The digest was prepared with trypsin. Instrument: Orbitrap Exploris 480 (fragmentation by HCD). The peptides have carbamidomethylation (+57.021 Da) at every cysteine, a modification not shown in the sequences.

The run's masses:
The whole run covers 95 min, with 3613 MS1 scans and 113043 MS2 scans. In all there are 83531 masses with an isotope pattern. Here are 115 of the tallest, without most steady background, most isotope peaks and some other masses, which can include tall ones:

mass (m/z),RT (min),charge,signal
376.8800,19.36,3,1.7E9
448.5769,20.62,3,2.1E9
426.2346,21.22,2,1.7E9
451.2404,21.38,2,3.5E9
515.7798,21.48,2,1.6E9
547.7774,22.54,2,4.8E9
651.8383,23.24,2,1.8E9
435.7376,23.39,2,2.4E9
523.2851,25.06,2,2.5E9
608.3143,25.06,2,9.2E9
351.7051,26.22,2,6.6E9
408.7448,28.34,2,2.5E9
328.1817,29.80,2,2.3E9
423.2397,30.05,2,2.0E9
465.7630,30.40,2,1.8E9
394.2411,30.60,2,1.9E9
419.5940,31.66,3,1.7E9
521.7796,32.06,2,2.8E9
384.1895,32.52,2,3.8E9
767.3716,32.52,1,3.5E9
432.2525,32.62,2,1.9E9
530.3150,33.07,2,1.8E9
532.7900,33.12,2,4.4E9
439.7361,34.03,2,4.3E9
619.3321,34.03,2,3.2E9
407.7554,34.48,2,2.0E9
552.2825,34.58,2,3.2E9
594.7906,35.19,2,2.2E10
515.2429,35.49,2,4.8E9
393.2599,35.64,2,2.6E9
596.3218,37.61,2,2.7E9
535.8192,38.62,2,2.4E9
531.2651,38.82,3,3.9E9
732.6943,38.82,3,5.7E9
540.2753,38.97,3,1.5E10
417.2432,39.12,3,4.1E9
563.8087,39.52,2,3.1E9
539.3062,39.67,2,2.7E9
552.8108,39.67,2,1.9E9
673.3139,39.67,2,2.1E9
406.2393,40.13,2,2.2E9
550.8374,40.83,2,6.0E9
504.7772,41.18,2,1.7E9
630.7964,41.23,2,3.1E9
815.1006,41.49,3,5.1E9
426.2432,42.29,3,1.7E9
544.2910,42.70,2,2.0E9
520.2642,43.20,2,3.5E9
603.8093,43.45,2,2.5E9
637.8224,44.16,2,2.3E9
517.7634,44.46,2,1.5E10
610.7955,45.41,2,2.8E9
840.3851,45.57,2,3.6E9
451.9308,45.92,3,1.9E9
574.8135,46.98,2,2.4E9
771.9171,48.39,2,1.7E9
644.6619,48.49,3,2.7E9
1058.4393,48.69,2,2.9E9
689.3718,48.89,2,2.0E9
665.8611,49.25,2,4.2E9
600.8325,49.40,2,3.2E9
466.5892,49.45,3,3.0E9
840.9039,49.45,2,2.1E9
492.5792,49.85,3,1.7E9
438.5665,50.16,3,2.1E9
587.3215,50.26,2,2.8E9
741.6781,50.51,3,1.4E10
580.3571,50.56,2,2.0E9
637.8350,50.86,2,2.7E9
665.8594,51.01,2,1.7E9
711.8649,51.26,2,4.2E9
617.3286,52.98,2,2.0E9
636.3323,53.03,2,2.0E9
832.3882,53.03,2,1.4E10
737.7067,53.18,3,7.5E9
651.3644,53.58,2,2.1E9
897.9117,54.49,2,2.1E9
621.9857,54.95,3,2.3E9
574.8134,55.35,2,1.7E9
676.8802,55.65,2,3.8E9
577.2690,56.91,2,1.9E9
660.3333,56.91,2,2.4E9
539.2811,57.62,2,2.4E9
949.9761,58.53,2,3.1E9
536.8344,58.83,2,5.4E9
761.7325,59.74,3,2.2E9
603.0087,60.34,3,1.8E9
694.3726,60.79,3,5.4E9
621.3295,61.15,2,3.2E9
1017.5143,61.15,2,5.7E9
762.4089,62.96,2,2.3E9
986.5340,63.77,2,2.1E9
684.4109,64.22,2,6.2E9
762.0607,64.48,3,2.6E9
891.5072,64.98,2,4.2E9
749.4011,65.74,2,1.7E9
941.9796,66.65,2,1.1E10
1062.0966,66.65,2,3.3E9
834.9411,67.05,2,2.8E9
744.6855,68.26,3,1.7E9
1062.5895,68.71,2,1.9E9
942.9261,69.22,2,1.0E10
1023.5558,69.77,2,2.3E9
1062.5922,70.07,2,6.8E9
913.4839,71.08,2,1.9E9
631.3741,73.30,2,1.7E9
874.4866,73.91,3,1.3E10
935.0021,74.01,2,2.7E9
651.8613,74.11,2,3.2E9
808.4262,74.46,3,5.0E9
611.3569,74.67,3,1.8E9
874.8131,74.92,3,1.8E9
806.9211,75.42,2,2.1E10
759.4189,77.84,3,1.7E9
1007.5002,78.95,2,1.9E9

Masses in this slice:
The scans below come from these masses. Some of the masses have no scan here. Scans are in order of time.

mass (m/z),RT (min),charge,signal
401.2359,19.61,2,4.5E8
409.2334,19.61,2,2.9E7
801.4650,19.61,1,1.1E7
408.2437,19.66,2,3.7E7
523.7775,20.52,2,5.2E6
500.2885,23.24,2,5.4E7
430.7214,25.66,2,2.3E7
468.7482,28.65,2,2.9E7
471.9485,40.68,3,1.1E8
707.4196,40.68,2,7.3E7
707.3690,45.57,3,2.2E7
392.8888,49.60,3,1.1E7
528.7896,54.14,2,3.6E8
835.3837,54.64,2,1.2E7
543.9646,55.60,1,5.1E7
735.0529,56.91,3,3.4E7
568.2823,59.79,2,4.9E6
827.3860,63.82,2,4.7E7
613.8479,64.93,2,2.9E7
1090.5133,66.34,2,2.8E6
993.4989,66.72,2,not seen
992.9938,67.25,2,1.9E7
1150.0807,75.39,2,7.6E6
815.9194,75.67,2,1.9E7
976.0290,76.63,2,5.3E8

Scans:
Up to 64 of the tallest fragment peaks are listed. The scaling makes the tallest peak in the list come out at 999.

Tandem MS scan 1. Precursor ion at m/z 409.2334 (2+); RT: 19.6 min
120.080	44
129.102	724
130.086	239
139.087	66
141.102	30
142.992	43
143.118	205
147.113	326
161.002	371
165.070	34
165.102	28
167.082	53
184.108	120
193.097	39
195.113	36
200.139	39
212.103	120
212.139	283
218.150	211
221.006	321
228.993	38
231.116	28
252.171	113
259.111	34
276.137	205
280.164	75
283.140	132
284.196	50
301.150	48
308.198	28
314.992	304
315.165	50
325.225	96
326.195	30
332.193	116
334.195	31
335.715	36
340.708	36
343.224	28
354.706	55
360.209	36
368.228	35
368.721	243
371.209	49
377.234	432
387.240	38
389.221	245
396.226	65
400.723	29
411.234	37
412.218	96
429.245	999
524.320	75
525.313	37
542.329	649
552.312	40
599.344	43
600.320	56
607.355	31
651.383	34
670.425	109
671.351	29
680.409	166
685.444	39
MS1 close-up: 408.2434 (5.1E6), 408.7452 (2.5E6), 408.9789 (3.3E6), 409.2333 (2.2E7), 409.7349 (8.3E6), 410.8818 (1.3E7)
Peptide: M(+15.99)KLPNAK
Reliability: confident
Runners-up: none found
Ions assigned:
  129.10 y1-H2O
  130.09 y1-NH3
  147.11 y1
  184.11 PN-CO internal
  200.14 y2-H2O
  212.10 PN internal
  212.14 b2-CH4SO
  218.15 y2
  259.11 b2-NH3
  276.14 b2
  283.14 PNA internal
  315.17 y3-NH3
  325.23 b3-CH4SO
  332.19 y3
  335.72 y6++
  371.21 b3-H2O
  377.23 precursor-CH4SO++
  389.22 b3
  396.23 LPNA internal
  400.72 precursor-NH3++
  411.23 y4-H2O
  412.22 y4-NH3
  429.25 y4
  542.33 y5
  600.32 b5
  607.36 b6-CH4SO
  670.43 y6
  671.35 b6

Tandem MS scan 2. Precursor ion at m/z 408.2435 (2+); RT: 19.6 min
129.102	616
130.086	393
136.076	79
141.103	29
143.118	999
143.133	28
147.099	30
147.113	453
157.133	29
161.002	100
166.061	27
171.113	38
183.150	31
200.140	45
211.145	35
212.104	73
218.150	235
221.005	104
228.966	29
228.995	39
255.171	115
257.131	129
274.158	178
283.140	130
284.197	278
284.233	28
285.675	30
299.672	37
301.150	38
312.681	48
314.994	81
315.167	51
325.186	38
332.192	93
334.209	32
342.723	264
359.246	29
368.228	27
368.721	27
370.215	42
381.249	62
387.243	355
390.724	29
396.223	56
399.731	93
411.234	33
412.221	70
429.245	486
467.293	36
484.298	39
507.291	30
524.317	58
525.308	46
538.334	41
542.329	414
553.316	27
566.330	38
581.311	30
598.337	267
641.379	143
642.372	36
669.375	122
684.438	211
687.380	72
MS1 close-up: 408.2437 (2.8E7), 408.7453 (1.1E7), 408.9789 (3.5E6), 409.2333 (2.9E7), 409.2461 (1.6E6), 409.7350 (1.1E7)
Relative to scan 1, the neutral mass is about 1.98 Da lighter. The peaks in common include that scan's y1, y2, y3, y4 and y5. Moved by the same mass: scan 1's b2 to 274.16, b3 to 387.24, b5 to 598.34, b6 to 669.38.
Peptide: MK(+14.02)LPNAK
Reliability: fairly confident
Runners-up: none found
Ions assigned:
  129.10 y1-H2O
  130.09 y1-NH3
  147.11 y1
  183.15 LP-CO internal
  200.14 y2-H2O
  211.15 LP internal
  212.10 PN internal
  218.15 y2
  257.13 b2-NH3
  274.16 b2
  283.14 PNA internal
  299.67 b5++
  315.17 y3-NH3
  325.19 LPN internal
  332.19 y3
  334.21 y6-NH3++
  342.72 y6++
  359.25 a3
  370.22 b3-NH3
  387.24 b3
  396.22 LPNA internal
  399.73 precursor-NH3++
  411.23 y4-H2O
  412.22 y4-NH3
  429.25 y4
  484.30 b4
  525.31 y5-NH3
  542.33 y5
  581.31 b5-NH3
  598.34 b5
  641.38 a6
  669.38 b6
  684.44 y6

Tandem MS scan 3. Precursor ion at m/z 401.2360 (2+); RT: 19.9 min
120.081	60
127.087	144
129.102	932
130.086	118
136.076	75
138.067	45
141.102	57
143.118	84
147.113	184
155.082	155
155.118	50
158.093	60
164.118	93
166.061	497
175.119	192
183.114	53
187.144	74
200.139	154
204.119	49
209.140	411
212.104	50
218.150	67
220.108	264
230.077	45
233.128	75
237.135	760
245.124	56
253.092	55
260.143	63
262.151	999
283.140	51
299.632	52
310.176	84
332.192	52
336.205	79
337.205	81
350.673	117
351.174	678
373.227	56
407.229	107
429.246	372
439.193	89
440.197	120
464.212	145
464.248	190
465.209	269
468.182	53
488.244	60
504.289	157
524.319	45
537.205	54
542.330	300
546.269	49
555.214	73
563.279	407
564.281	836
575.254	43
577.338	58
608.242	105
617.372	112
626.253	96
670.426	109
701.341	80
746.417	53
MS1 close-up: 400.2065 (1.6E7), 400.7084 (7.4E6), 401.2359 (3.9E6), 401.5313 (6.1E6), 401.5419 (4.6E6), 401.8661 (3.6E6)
Relative to scan 2, the neutral mass is about 14.01 Da lighter. Shared peaks include that scan's y1, y2, y3, y4 and y5. Moved by the same mass: that scan's b2 to 260.14, b3 to 373.23, y6 to 670.43.
Peptide: MKLPNAK
Reliability: fairly confident
Runners-up: none found
Ions assigned:
  129.10 y1-H2O
  130.09 y1-NH3
  147.11 y1
  200.14 y2-H2O
  218.15 y2
  260.14 b2
  332.19 y3
  373.23 b3
  429.25 y4
  542.33 y5
  670.43 y6

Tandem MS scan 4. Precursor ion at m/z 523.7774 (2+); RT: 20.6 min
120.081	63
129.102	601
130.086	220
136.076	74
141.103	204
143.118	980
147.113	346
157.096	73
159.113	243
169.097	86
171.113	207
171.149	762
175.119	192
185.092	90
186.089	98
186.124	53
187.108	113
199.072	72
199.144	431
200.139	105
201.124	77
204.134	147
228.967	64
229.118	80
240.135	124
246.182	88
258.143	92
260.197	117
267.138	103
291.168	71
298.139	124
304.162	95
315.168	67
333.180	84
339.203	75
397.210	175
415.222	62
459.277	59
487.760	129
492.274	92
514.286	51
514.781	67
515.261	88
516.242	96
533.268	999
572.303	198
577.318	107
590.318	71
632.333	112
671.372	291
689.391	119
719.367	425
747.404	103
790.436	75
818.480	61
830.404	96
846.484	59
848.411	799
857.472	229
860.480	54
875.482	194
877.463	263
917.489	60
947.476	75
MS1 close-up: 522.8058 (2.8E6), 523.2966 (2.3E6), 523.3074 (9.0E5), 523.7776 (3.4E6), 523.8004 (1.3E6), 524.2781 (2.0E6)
Peptide: VVSEKNEGGK
Reliability: leaning
Runners-up: none found
Ions assigned:
  129.10 y1-H2O
  130.09 y1-NH3
  147.11 y1
  171.15 a2
  186.12 y2-H2O
  187.11 y2-NH3
  199.14 b2
  204.13 y2
  397.21 b4-H2O
  415.22 b4
  515.26 precursor-NH3++
  632.33 y6
  830.40 y8-H2O
  848.41 y8
  947.48 y9

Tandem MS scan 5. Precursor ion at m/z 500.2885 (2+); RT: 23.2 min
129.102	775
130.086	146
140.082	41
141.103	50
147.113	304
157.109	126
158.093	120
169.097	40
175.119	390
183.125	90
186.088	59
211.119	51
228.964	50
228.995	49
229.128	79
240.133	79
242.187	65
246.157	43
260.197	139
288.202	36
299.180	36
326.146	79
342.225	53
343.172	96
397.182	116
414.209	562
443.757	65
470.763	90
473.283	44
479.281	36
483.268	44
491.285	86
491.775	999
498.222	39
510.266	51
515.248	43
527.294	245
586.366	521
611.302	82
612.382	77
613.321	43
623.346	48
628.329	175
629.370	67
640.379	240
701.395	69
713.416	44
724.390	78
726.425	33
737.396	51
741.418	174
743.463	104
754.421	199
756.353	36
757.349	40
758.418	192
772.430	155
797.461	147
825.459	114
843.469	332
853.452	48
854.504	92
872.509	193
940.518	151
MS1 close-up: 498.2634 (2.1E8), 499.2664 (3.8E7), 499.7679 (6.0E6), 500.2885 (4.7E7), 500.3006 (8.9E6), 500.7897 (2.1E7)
Peptide: RAADLLNAR
Reliability: confident
Runners-up: none found
Ions assigned:
  157.11 y1-H2O
  158.09 y1-NH3
  175.12 y1
  186.09 NA internal
  211.12 b2-NH3
  229.13 y2-NH3
  246.16 y2
  299.18 b3
  343.17 y3-NH3
  397.18 b4-NH3
  414.21 b4
  473.28 y4
  491.29 precursor-H2O++
  491.78 precursor-NH3++
  510.27 b5-NH3
  527.29 b5
  586.37 y5
  612.38 a6
  623.35 b6-NH3
  640.38 b6
  701.40 y6
  726.43 a7
  737.40 b7-NH3
  754.42 b7
  772.43 y7
  797.46 a8
  825.46 b8
  843.47 y8

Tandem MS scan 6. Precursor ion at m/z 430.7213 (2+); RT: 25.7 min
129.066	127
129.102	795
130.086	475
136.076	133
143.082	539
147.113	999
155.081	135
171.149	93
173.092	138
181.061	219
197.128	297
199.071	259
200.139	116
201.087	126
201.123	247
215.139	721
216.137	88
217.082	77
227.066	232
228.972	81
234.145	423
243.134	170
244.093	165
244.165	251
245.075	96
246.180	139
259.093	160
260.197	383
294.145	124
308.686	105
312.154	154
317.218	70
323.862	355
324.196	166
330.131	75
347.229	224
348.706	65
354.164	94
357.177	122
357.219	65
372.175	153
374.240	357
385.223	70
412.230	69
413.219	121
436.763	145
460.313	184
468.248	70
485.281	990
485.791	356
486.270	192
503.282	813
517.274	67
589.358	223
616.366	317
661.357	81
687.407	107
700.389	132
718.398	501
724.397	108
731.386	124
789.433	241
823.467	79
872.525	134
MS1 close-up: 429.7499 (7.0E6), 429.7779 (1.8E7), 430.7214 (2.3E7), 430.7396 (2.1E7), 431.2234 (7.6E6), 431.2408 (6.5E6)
Peptide: EDIENLK
Reliability: confident
Runners-up: none found
Ions assigned:
  129.10 y1-H2O
  130.09 y1-NH3
  147.11 y1
  217.08 a2
  227.07 b2-H2O
  245.08 b2
  260.20 y2
  308.69 y5++
  357.18 IEN internal
  374.24 y3
  503.28 y4
  616.37 y5
  731.39 y6

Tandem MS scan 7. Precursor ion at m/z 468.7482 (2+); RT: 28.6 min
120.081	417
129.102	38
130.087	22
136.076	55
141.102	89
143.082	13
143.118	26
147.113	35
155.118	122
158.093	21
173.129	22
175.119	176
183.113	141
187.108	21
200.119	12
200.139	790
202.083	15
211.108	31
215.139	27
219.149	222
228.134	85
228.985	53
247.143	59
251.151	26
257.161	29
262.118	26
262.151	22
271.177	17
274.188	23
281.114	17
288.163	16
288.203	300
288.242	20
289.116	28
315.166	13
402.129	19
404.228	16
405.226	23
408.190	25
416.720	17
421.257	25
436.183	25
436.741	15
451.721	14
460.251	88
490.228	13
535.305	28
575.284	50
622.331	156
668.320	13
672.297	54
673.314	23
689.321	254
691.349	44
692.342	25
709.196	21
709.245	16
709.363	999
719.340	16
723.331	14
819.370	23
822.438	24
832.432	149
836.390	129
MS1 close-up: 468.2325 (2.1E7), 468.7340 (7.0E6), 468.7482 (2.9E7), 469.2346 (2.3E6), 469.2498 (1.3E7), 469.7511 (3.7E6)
Peptide: NISSNFVR
Reliability: confident
Runners-up: none found
Ions assigned:
  120.08 imm F
  158.09 y1-NH3
  175.12 y1
  200.14 a2
  202.08 SN internal
  211.11 b2-NH3
  219.15 FV-CO internal
  228.13 b2
  247.14 FV internal
  257.16 y2-NH3
  262.12 NF internal
  274.19 y2
  289.12 SSN internal
  315.17 b3
  404.23 y3-NH3
  421.26 y3
  436.18 SSNF internal
  535.31 y4
  622.33 y5
  691.35 y6-H2O
  692.34 y6-NH3
  709.36 y6

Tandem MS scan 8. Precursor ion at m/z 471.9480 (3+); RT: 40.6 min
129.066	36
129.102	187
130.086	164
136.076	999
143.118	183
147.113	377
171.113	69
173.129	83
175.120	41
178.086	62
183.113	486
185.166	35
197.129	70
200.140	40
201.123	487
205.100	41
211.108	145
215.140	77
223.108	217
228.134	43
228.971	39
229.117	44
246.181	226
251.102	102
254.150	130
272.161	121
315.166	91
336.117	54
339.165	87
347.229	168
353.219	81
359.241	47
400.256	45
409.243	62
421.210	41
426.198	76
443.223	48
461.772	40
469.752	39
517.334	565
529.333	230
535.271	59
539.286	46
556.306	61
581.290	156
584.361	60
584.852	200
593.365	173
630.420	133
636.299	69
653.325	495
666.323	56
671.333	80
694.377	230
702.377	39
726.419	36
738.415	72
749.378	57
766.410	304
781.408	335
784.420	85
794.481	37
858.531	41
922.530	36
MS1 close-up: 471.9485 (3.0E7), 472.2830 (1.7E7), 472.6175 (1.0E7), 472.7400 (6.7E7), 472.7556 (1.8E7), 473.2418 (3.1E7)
Peptide: EVQGK(+14.02)DLIGLTVK
Reliability: fairly confident
Runners-up: none found
Ions assigned:
  129.10 y1-H2O
  130.09 y1-NH3
  143.12 IG-CO internal
  147.11 y1
  171.11 IG internal
  197.13 LT-H2O internal
  200.14 GK(+14.02) internal
  201.12 a2
  211.11 b2-H2O
  215.14 LT internal
  228.13 VQ internal
  229.12 b2
  246.18 y2
  254.15 GLT-H2O internal
  272.16 GLT internal
  315.17 GK(+14.02)D internal
  339.17 b3-H2O
  347.23 y3
  443.22 QGK(+14.02)D internal
  517.33 y5
  529.33 y10++
  539.29 b5-NH3
  556.31 b5
  584.36 y11-H2O++
  584.85 y11-NH3++
  593.37 y11++
  630.42 y6
  653.33 b6-H2O
  671.33 b6
  766.41 b7-H2O
  784.42 b7
  858.53 y8

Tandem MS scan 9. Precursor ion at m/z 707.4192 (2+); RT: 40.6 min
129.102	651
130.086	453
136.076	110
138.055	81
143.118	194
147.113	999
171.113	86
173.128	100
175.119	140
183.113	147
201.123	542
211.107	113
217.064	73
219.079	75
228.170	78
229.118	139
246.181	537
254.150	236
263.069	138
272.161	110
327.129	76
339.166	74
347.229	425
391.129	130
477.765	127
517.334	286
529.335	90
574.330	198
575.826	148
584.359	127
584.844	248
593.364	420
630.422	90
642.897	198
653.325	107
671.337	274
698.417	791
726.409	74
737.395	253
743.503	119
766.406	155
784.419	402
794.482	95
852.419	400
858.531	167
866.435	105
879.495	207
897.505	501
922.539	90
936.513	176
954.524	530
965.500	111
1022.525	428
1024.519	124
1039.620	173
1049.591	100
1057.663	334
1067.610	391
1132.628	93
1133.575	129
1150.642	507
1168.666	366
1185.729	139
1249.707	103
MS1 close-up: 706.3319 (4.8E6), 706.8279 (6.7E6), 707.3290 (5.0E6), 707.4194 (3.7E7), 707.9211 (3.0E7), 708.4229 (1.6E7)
The same neutral mass as scan 8, in a different charge state and at about the same time. Recurring here: that scan's y1, y2, y3, y5, y6, y8, y10++ and y11++.
Peptide: EVQGK(+14.02)DLIGLTVK
Reliability: fairly confident
Runners-up: none found
Ions assigned:
  129.10 y1-H2O
  130.09 y1-NH3
  143.12 IG-CO internal
  147.11 y1
  171.11 IG internal
  201.12 a2
  211.11 b2-H2O
  228.17 y2-H2O
  229.12 b2
  246.18 y2
  254.15 GLT-H2O internal
  272.16 GLT internal
  339.17 b3-H2O
  347.23 y3
  477.77 b9++
  517.33 y5
  529.34 y10++
  575.83 b11-H2O++
  584.36 y11-H2O++
  593.36 y11++
  630.42 y6
  642.90 y12++
  653.33 b6-H2O
  671.34 b6
  698.42 precursor-H2O++
  743.50 y7
  766.41 b7-H2O
  784.42 b7
  858.53 y8
  879.50 b8-H2O
  897.51 b8
  936.51 b9-H2O
  954.52 b9
  1039.62 a10
  1049.59 b10-H2O
  1057.66 y10
  1067.61 b10
  1150.64 b11-H2O
  1168.67 b11
  1185.73 y11
  1249.71 b12-H2O

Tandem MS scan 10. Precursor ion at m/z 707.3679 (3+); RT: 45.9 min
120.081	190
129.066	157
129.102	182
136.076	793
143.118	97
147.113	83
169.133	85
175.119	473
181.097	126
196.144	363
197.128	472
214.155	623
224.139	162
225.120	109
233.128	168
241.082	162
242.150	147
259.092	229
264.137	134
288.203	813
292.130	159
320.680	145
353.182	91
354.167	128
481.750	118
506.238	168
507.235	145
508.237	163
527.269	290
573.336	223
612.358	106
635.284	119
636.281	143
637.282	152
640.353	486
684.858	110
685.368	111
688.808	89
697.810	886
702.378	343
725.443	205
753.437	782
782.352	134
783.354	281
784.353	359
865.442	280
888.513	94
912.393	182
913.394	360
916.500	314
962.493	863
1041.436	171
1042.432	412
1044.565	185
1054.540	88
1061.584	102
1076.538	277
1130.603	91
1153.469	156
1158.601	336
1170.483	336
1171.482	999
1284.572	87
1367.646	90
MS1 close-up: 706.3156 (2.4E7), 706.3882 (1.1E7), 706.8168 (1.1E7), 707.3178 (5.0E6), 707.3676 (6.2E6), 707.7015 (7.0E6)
Peptide: RQNQIIYQNPYEAVDIR
Reliability: confident
Runners-up: none found
Ions assigned:
  136.08 imm Y
  175.12 y1
  214.16 QI-CO internal
  242.15 QI internal
  264.14 b4++
  288.20 y2
  292.13 YQ internal
  320.68 b5++
  481.75 y8++
  527.27 b4
  573.34 y5
  612.36 a5
  640.35 b5
  702.38 y6
  725.44 a6
  753.44 b6
  865.44 y7
  916.50 b7
  962.49 y8
  1044.57 b8
  1076.54 y9
  1130.60 a9
  1158.60 b9

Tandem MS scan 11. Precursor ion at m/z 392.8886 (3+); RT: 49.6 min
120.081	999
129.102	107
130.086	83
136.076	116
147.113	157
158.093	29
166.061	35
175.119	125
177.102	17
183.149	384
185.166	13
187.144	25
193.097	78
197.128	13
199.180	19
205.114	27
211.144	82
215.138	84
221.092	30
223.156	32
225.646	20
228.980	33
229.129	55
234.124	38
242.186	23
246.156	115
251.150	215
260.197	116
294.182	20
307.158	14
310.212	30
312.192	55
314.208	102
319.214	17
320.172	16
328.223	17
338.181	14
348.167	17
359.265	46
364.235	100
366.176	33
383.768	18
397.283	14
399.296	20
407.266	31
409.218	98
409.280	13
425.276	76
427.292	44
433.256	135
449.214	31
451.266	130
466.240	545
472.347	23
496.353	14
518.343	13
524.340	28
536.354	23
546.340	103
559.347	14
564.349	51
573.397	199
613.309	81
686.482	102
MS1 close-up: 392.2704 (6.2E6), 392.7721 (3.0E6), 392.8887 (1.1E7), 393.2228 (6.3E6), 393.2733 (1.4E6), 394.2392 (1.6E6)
Peptide: LHISLFGYAR
Reliability: confident
Runners-up: none found
Ions assigned:
  120.08 imm F
  136.08 imm Y
  158.09 y1-NH3
  175.12 y1
  193.10 GY-CO internal
  205.11 y3++
  221.09 GY internal
  223.16 a2
  229.13 y2-NH3
  246.16 y2
  251.15 b2
  307.16 y5++
  314.21 ISL internal
  320.17 HIS-H2O internal
  338.18 HIS internal
  364.24 b3
  409.22 y3
  433.26 b4-H2O
  449.21 y4-NH3
  451.27 b4
  466.24 y4
  536.35 a5
  546.34 b5-H2O
  564.35 b5
  613.31 y5

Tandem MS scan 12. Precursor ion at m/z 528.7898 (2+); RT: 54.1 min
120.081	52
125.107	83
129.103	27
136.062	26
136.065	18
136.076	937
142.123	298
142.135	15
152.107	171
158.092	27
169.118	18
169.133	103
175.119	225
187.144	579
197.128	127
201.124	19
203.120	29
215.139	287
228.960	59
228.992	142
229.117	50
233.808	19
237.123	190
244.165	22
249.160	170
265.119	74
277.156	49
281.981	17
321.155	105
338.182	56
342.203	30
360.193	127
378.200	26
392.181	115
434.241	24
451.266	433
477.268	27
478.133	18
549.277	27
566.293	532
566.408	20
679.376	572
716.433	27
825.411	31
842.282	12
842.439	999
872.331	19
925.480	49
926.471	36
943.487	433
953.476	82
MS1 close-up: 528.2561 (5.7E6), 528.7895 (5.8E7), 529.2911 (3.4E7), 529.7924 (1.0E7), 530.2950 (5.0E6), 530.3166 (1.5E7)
Peptide: LTYLDLYR
Reliability: confident
Runners-up: none found
Ions assigned:
  136.08 imm Y
  158.09 y1-NH3
  175.12 y1
  187.14 a2
  197.13 b2-H2O
  201.12 LD-CO internal
  215.14 b2
  229.12 LD internal
  237.12 TY-CO internal
  249.16 YL-CO internal
  265.12 TY internal
  277.16 YL internal
  321.16 y2-NH3
  338.18 y2
  342.20 LDL internal
  360.19 b3-H2O
  378.20 b3
  392.18 YLD internal
  434.24 y3-NH3
  451.27 y3
  566.29 y4
  679.38 y5
  825.41 y6-NH3
  842.44 y6
  925.48 y7-H2O
  943.49 y7

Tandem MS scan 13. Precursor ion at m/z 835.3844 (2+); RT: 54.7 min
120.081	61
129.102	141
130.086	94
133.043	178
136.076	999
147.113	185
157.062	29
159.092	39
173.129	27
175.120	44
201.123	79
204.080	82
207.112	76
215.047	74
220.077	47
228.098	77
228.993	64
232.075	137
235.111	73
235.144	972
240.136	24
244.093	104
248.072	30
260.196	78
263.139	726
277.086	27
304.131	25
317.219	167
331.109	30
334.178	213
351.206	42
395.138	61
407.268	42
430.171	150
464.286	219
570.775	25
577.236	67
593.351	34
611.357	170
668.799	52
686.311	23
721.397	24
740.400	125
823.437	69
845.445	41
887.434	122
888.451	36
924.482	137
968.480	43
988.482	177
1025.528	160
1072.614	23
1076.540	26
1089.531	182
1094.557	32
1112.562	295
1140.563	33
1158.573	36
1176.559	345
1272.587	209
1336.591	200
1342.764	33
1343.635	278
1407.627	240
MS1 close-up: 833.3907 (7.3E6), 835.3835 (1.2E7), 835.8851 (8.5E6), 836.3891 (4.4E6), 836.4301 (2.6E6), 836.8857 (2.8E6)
Peptide: VYACSTTM(+15.99)EFFGLK
Reliability: confident
Runners-up: none found
Ions assigned:
  120.08 imm F
  129.10 y1-H2O
  130.09 y1-NH3
  133.04 imm C(cam)
  136.08 imm Y
  147.11 y1
  204.08 AC-CO internal
  220.08 CS-CO internal
  232.08 AC internal
  235.14 a2
  248.07 CS internal
  260.20 y2
  263.14 b2
  277.09 M(+15.99)E internal
  317.22 y3
  334.18 b3
  395.14 YAC internal
  464.29 y4
  611.36 y5
  668.80 y11++
  740.40 y6
  823.44 y7-CH4SO
  887.43 y7
  924.48 y8-CH4SO
  988.48 y8
  1025.53 y9-CH4SO
  1089.53 y9
  1112.56 y10-CH4SO
  1176.56 y10
  1272.59 y11-CH4SO
  1336.59 y11
  1343.64 y12-CH4SO
  1407.63 y12

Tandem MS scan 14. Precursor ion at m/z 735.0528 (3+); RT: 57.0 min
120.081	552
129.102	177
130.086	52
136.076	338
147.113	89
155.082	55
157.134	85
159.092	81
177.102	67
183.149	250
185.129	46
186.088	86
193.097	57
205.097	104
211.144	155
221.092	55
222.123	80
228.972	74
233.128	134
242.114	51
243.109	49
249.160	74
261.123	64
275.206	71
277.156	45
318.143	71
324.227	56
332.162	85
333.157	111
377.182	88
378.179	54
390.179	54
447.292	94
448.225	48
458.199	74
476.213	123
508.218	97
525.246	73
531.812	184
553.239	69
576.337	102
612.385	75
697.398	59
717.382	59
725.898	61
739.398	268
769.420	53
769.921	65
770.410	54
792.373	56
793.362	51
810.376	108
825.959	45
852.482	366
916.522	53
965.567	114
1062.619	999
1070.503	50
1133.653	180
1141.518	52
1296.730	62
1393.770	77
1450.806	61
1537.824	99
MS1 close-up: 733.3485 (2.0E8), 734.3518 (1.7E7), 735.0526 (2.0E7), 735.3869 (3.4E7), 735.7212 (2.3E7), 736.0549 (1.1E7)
Peptide: FGQGYISGPYAPILYETAKK
Reliability: confident
Runners-up: none found
Ions assigned:
  120.08 imm F
  129.10 y1-H2O
  130.09 y1-NH3
  136.08 imm Y
  147.11 y1
  155.08 GP internal
  177.10 a2
  183.15 PI-CO internal
  186.09 GQ internal
  193.10 GY-CO internal
  205.10 b2
  211.14 PI internal
  221.09 GY internal
  233.13 PY-CO internal
  242.11 SGP internal
  243.11 GQG internal
  249.16 YI-CO internal
  261.12 PY internal
  275.21 y2
  277.16 YI internal
  318.14 GPY internal
  324.23 PIL internal
  332.16 PYA internal
  333.16 b3
  390.18 b4
  447.29 y4
  525.25 a5
  531.81 y9++
  553.24 b5
  576.34 y5
  697.40 y12++
  717.38 y13-NH3++
  725.90 y13++
  739.40 y6
  769.42 y14++
  769.92 y14++ isotope
  792.37 b8-H2O
  793.36 b8-NH3
  810.38 b8
  825.96 y15++
  852.48 y7
  965.57 y8
  1062.62 y9
  1070.50 b10
  1133.65 y10
  1141.52 b11
  1296.73 y11
  1393.77 y12
  1450.81 y13
  1537.82 y14

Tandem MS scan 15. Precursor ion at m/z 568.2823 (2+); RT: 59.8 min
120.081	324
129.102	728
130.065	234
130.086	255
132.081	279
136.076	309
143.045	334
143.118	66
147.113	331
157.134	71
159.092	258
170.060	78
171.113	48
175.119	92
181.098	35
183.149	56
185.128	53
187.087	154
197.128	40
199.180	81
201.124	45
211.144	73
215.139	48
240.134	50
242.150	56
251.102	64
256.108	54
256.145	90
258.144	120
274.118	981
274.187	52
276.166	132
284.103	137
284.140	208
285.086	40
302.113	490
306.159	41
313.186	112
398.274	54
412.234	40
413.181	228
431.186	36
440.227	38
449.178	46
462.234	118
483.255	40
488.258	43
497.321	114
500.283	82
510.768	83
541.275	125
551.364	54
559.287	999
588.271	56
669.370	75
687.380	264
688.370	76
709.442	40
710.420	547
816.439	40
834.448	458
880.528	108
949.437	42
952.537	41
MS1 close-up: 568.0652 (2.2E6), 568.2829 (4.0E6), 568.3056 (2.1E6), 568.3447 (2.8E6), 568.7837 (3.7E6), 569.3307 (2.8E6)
Peptide: DWFKPWEK
Reliability: confident
Runners-up: none found
Ions assigned:
  120.08 imm F
  129.10 y1-H2O
  130.09 y1-NH3
  147.11 y1
  159.09 imm W
  256.15 PW-CO internal
  258.14 y2-H2O
  274.12 a2
  284.10 b2-H2O
  284.14 PW internal
  302.11 b2
  412.23 KPW internal
  413.18 PWE internal
  449.18 b3
  462.23 y3
  510.77 y7++
  541.28 y4-H2O
  559.29 y4
  669.37 y5-H2O
  687.38 y5
  816.44 y6-H2O
  834.45 y6

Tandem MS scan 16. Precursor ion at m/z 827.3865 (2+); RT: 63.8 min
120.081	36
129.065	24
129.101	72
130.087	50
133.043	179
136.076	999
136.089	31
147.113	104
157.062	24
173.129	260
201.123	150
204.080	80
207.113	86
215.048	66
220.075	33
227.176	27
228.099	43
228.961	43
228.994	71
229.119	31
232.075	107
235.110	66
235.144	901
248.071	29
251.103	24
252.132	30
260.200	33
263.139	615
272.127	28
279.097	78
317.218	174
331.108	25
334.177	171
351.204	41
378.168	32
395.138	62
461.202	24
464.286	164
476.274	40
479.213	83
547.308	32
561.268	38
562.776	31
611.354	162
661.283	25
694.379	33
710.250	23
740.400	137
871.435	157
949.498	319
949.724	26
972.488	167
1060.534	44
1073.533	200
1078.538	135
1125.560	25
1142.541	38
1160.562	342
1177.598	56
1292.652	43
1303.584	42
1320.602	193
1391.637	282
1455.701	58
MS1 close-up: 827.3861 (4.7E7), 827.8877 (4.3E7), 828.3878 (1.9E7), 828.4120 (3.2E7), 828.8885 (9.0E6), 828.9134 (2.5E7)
Compared with scan 13, this peptide measures about 16.00 Da lighter. The peaks in common include that scan's b2, b3, y1, y2, y3, y4, y5 and y6. Moved by the same mass: scan 13's y7 to 871.44, y8 to 972.49, y9 to 1073.53, y10 to 1160.56, y11 to 1320.60.
Peptide: VYACSTTMEFFGLK
Reliability: confident
Runners-up: none found
Ions assigned:
  120.08 imm F
  129.10 y1-H2O
  130.09 y1-NH3
  133.04 imm C(cam)
  136.08 imm Y
  147.11 y1
  204.08 AC-CO internal
  220.08 CS-CO internal
  232.08 AC internal
  235.14 a2
  248.07 CS internal
  260.20 y2
  263.14 b2
  317.22 y3
  334.18 b3
  395.14 YAC internal
  464.29 y4
  611.35 y5
  740.40 y6
  871.44 y7
  972.49 y8
  1073.53 y9
  1142.54 y10-H2O
  1160.56 y10
  1303.58 y11-NH3
  1320.60 y11
  1391.64 y12

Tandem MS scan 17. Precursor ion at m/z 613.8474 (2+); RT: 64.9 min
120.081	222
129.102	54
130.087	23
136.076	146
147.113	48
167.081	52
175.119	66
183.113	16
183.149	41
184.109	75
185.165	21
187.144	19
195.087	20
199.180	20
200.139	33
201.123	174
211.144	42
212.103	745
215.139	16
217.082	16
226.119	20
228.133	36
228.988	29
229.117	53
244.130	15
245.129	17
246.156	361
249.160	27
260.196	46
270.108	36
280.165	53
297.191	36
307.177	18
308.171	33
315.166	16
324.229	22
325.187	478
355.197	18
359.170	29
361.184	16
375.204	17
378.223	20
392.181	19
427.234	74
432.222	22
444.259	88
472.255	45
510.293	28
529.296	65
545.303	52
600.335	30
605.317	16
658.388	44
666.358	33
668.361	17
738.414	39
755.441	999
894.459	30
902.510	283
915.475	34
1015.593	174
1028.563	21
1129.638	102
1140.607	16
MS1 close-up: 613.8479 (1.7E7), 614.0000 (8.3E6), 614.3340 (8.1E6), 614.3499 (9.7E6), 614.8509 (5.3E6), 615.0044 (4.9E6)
Peptide: PNLFPILADAR
Reliability: confident
Runners-up: none found
Ions assigned:
  120.08 imm F
  175.12 y1
  183.15 PI-CO internal
  184.11 a2
  200.14 NL-CO internal
  211.14 PI internal
  212.10 b2
  228.13 NL internal
  245.13 FP internal
  246.16 y2
  297.19 a3
  307.18 b3-H2O
  324.23 PIL internal
  325.19 b3
  361.18 y3
  375.20 NLF internal
  378.22 y7++
  432.22 y4
  444.26 a4
  472.26 b4
  510.29 PILAD internal
  545.30 y5
  658.39 y6
  738.41 y7-NH3
  755.44 y7
  902.51 y8
  1015.59 y9
  1129.64 y10

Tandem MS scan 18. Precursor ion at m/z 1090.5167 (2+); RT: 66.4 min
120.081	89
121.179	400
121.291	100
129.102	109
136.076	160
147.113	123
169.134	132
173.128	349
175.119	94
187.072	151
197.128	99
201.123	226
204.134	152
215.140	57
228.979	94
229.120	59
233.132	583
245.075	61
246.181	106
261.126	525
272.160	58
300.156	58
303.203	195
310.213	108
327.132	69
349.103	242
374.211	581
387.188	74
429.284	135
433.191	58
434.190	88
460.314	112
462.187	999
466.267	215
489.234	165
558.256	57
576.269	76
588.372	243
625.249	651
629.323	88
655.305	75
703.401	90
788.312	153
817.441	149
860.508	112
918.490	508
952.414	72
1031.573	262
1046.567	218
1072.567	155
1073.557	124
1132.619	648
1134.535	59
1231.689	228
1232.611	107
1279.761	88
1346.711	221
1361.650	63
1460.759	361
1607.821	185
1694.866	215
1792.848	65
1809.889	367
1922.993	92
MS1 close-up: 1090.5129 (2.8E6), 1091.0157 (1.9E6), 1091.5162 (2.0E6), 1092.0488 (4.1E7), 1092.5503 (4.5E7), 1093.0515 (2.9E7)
Peptide: SIADPTSEFSQDKLVEIGED
Reliability: tentative
Runners-up: none found
Ions assigned:
  120.08 imm F
  173.13 a2
  201.12 b2
  245.08 y2-H2O
  272.16 b3
  387.19 b4
  433.19 y4
  1232.61 y11
  1361.65 y12-H2O

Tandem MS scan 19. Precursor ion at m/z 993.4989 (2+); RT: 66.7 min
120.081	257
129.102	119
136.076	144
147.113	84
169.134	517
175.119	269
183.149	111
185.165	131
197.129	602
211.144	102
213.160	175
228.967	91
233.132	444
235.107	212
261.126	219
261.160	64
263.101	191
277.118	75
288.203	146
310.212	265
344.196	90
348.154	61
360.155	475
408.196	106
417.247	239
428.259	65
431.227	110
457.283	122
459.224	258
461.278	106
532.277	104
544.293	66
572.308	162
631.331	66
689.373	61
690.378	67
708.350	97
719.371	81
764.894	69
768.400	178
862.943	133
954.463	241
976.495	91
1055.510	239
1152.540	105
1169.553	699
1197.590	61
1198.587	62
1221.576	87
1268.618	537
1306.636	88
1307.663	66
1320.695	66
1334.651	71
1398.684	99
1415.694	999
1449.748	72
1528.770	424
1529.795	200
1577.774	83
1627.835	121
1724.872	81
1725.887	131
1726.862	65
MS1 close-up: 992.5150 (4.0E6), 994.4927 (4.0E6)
Peptide: not identified

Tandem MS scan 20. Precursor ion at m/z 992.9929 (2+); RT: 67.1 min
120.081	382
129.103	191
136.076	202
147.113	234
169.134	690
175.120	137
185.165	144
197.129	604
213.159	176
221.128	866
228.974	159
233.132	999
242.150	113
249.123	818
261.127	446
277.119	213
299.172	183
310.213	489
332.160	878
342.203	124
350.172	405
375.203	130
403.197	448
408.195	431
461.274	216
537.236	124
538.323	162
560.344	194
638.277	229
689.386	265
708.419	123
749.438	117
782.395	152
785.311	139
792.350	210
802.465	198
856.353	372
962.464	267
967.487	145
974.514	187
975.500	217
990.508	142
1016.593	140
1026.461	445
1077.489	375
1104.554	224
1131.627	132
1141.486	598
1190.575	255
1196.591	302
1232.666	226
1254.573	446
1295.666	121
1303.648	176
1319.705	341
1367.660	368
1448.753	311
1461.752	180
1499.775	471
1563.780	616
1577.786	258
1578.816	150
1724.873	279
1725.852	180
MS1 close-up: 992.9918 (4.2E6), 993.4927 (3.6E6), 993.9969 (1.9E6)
Peptide: M(+15.99)IFEESTDTLLEVNSLK
Reliability: confident
Runners-up: none found
Ions assigned:
  120.08 imm F
  129.10 y1-H2O
  147.11 y1
  197.13 b2-CH4SO
  233.13 a2
  261.13 b2
  342.20 LEV internal
  408.20 b3
  461.27 y4
  537.24 b4
  560.34 y5
  689.39 y6
  802.47 y7
  1016.59 y9
  1131.63 y10
  1232.67 y11
  1319.71 y12
  1448.75 y13
  1577.79 y14
  1724.87 y15
Another precursor seems to contribute: TFTAPVLIDGIAM(+15.99)GSESMK, charge 2, m/z 992.49; its peaks: b2 249.12, b3 350.17, y6 638.28, y7 785.31, y8 856.35, y10 1026.46, y11 1141.49, y12 1254.57, y13 1367.66, y15 1563.78

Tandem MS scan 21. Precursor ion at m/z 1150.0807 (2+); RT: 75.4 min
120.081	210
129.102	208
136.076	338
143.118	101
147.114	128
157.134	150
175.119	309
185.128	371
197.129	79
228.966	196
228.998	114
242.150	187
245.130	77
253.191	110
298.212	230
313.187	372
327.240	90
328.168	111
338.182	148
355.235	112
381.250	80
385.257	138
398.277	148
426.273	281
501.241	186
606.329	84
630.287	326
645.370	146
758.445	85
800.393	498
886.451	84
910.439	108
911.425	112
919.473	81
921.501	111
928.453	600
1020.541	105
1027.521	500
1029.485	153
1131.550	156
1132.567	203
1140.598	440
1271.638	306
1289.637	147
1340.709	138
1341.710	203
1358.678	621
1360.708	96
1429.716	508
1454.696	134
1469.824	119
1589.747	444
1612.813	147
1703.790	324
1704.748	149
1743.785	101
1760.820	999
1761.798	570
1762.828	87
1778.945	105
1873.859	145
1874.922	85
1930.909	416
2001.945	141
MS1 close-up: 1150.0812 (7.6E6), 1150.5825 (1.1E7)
Peptide: IAIAGLGNCASMLVQGIEYYR
Reliability: confident
Runners-up: none found
Ions assigned:
  136.08 imm Y
  157.13 a2
  175.12 y1
  185.13 b2
  242.15 IAG internal
  245.13 ML internal
  298.21 b3
  313.19 AIAG internal
  338.18 y2
  355.24 IAGL internal
  398.28 a5
  426.27 b5
  501.24 y3
  630.29 y4
  800.39 y6
  910.44 y7-H2O
  911.43 y7-NH3
  928.45 y7
  1027.52 y8
  1140.60 y9
  1271.64 y10
  1358.68 y11
  1429.72 y12
  1589.75 y13
  1703.79 y14
  1743.79 y15-NH3
  1760.82 y15
  1930.91 y17
  2001.95 y18

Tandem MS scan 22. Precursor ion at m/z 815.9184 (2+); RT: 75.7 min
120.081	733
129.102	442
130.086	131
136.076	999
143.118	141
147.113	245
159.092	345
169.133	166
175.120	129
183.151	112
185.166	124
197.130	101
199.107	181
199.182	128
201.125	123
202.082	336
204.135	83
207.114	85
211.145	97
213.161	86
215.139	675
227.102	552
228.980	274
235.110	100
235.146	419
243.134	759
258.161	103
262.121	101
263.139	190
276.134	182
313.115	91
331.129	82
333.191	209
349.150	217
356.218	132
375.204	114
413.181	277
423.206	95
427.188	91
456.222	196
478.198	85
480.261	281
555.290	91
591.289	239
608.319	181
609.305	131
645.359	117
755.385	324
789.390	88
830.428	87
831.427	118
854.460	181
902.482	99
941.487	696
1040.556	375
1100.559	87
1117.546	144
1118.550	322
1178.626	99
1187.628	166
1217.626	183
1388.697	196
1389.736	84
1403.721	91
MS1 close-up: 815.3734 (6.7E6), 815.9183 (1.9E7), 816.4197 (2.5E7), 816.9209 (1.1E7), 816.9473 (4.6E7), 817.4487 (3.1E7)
Peptide: IESNFVSVFQFWK
Reliability: confident
Runners-up: none found
Ions assigned:
  120.08 imm F
  129.10 y1-H2O
  130.09 y1-NH3
  147.11 y1
  159.09 imm W
  202.08 SN internal
  215.14 a2
  243.13 b2
  262.12 NF internal
  276.13 FQ internal
  333.19 y2
  349.15 SNF internal
  375.20 VFQ internal
  423.21 FQF internal
  427.19 b4-NH3
  480.26 y3
  608.32 y4
  755.39 y5
  854.46 y6
  941.49 y7
  1040.56 y8
  1187.63 y9
  1388.70 y11

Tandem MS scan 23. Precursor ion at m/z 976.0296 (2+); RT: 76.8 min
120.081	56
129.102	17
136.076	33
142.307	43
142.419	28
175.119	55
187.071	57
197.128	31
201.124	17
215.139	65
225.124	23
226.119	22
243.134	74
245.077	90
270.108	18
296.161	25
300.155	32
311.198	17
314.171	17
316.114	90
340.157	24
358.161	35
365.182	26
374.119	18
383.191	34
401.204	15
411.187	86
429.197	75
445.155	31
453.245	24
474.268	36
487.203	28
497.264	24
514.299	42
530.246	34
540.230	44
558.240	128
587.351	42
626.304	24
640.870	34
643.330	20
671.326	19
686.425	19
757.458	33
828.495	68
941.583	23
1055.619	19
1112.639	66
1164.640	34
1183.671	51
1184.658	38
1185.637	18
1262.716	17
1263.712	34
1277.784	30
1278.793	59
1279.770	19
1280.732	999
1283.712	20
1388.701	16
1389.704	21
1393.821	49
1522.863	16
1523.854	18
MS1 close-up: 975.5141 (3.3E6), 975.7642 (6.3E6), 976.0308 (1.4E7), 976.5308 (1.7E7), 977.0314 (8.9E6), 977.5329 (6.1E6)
Peptide: ELADEIPAGNIAAVLGLER
Reliability: confident
Runners-up: none found
Ions assigned:
  175.12 y1
  187.07 AD internal
  215.14 a2
  225.12 b2-H2O
  226.12 PAG internal
  243.13 b2
  245.08 DE internal
  296.16 b3-H2O
  300.16 LAD internal
  314.17 b3
  316.11 ADE internal
  358.16 DEI internal
  401.20 a4
  411.19 b4-H2O
  429.20 b4
  453.25 PAGNI internal
  474.27 y4
  530.25 a5
  540.23 b5-H2O
  558.24 b5
  587.35 y5
  640.87 y13++
  643.33 a6
  671.33 b6
  686.43 y6
  757.46 y7
  828.50 y8
  941.58 y9
  1055.62 y10
  1112.64 y11
  1183.67 y12
  1262.72 y13-H2O
  1263.71 y13-NH3
  1280.73 y13
  1393.82 y14
  1522.86 y15
  1523.85 y15 isotope

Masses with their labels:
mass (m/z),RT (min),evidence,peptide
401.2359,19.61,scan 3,MKLPNAK
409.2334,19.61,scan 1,M(+15.99)KLPNAK
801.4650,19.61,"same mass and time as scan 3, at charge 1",MKLPNAK
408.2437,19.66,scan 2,MK(+14.02)LPNAK
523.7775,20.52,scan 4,VVSEKNEGGK (uncertain)
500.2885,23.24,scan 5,RAADLLNAR
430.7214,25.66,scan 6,EDIENLK
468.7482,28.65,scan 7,NISSNFVR
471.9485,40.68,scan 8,EVQGK(+14.02)DLIGLTVK
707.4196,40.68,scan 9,EVQGK(+14.02)DLIGLTVK
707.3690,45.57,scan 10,RQNQIIYQNPYEAVDIR
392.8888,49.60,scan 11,LHISLFGYAR
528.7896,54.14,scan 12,LTYLDLYR
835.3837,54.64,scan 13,VYACSTTM(+15.99)EFFGLK
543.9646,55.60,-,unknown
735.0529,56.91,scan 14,FGQGYISGPYAPILYETAKK
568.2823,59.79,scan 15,DWFKPWEK
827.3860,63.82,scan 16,VYACSTTMEFFGLK
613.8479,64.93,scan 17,PNLFPILADAR
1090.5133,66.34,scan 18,SIADPTSEFSQDKLVEIGED (uncertain)
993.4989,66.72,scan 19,unknown
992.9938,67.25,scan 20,M(+15.99)IFEESTDTLLEVNSLK
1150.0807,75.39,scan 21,IAIAGLGNCASMLVQGIEYYR
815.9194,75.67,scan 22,IESNFVSVFQFWK
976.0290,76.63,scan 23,ELADEIPAGNIAAVLGLER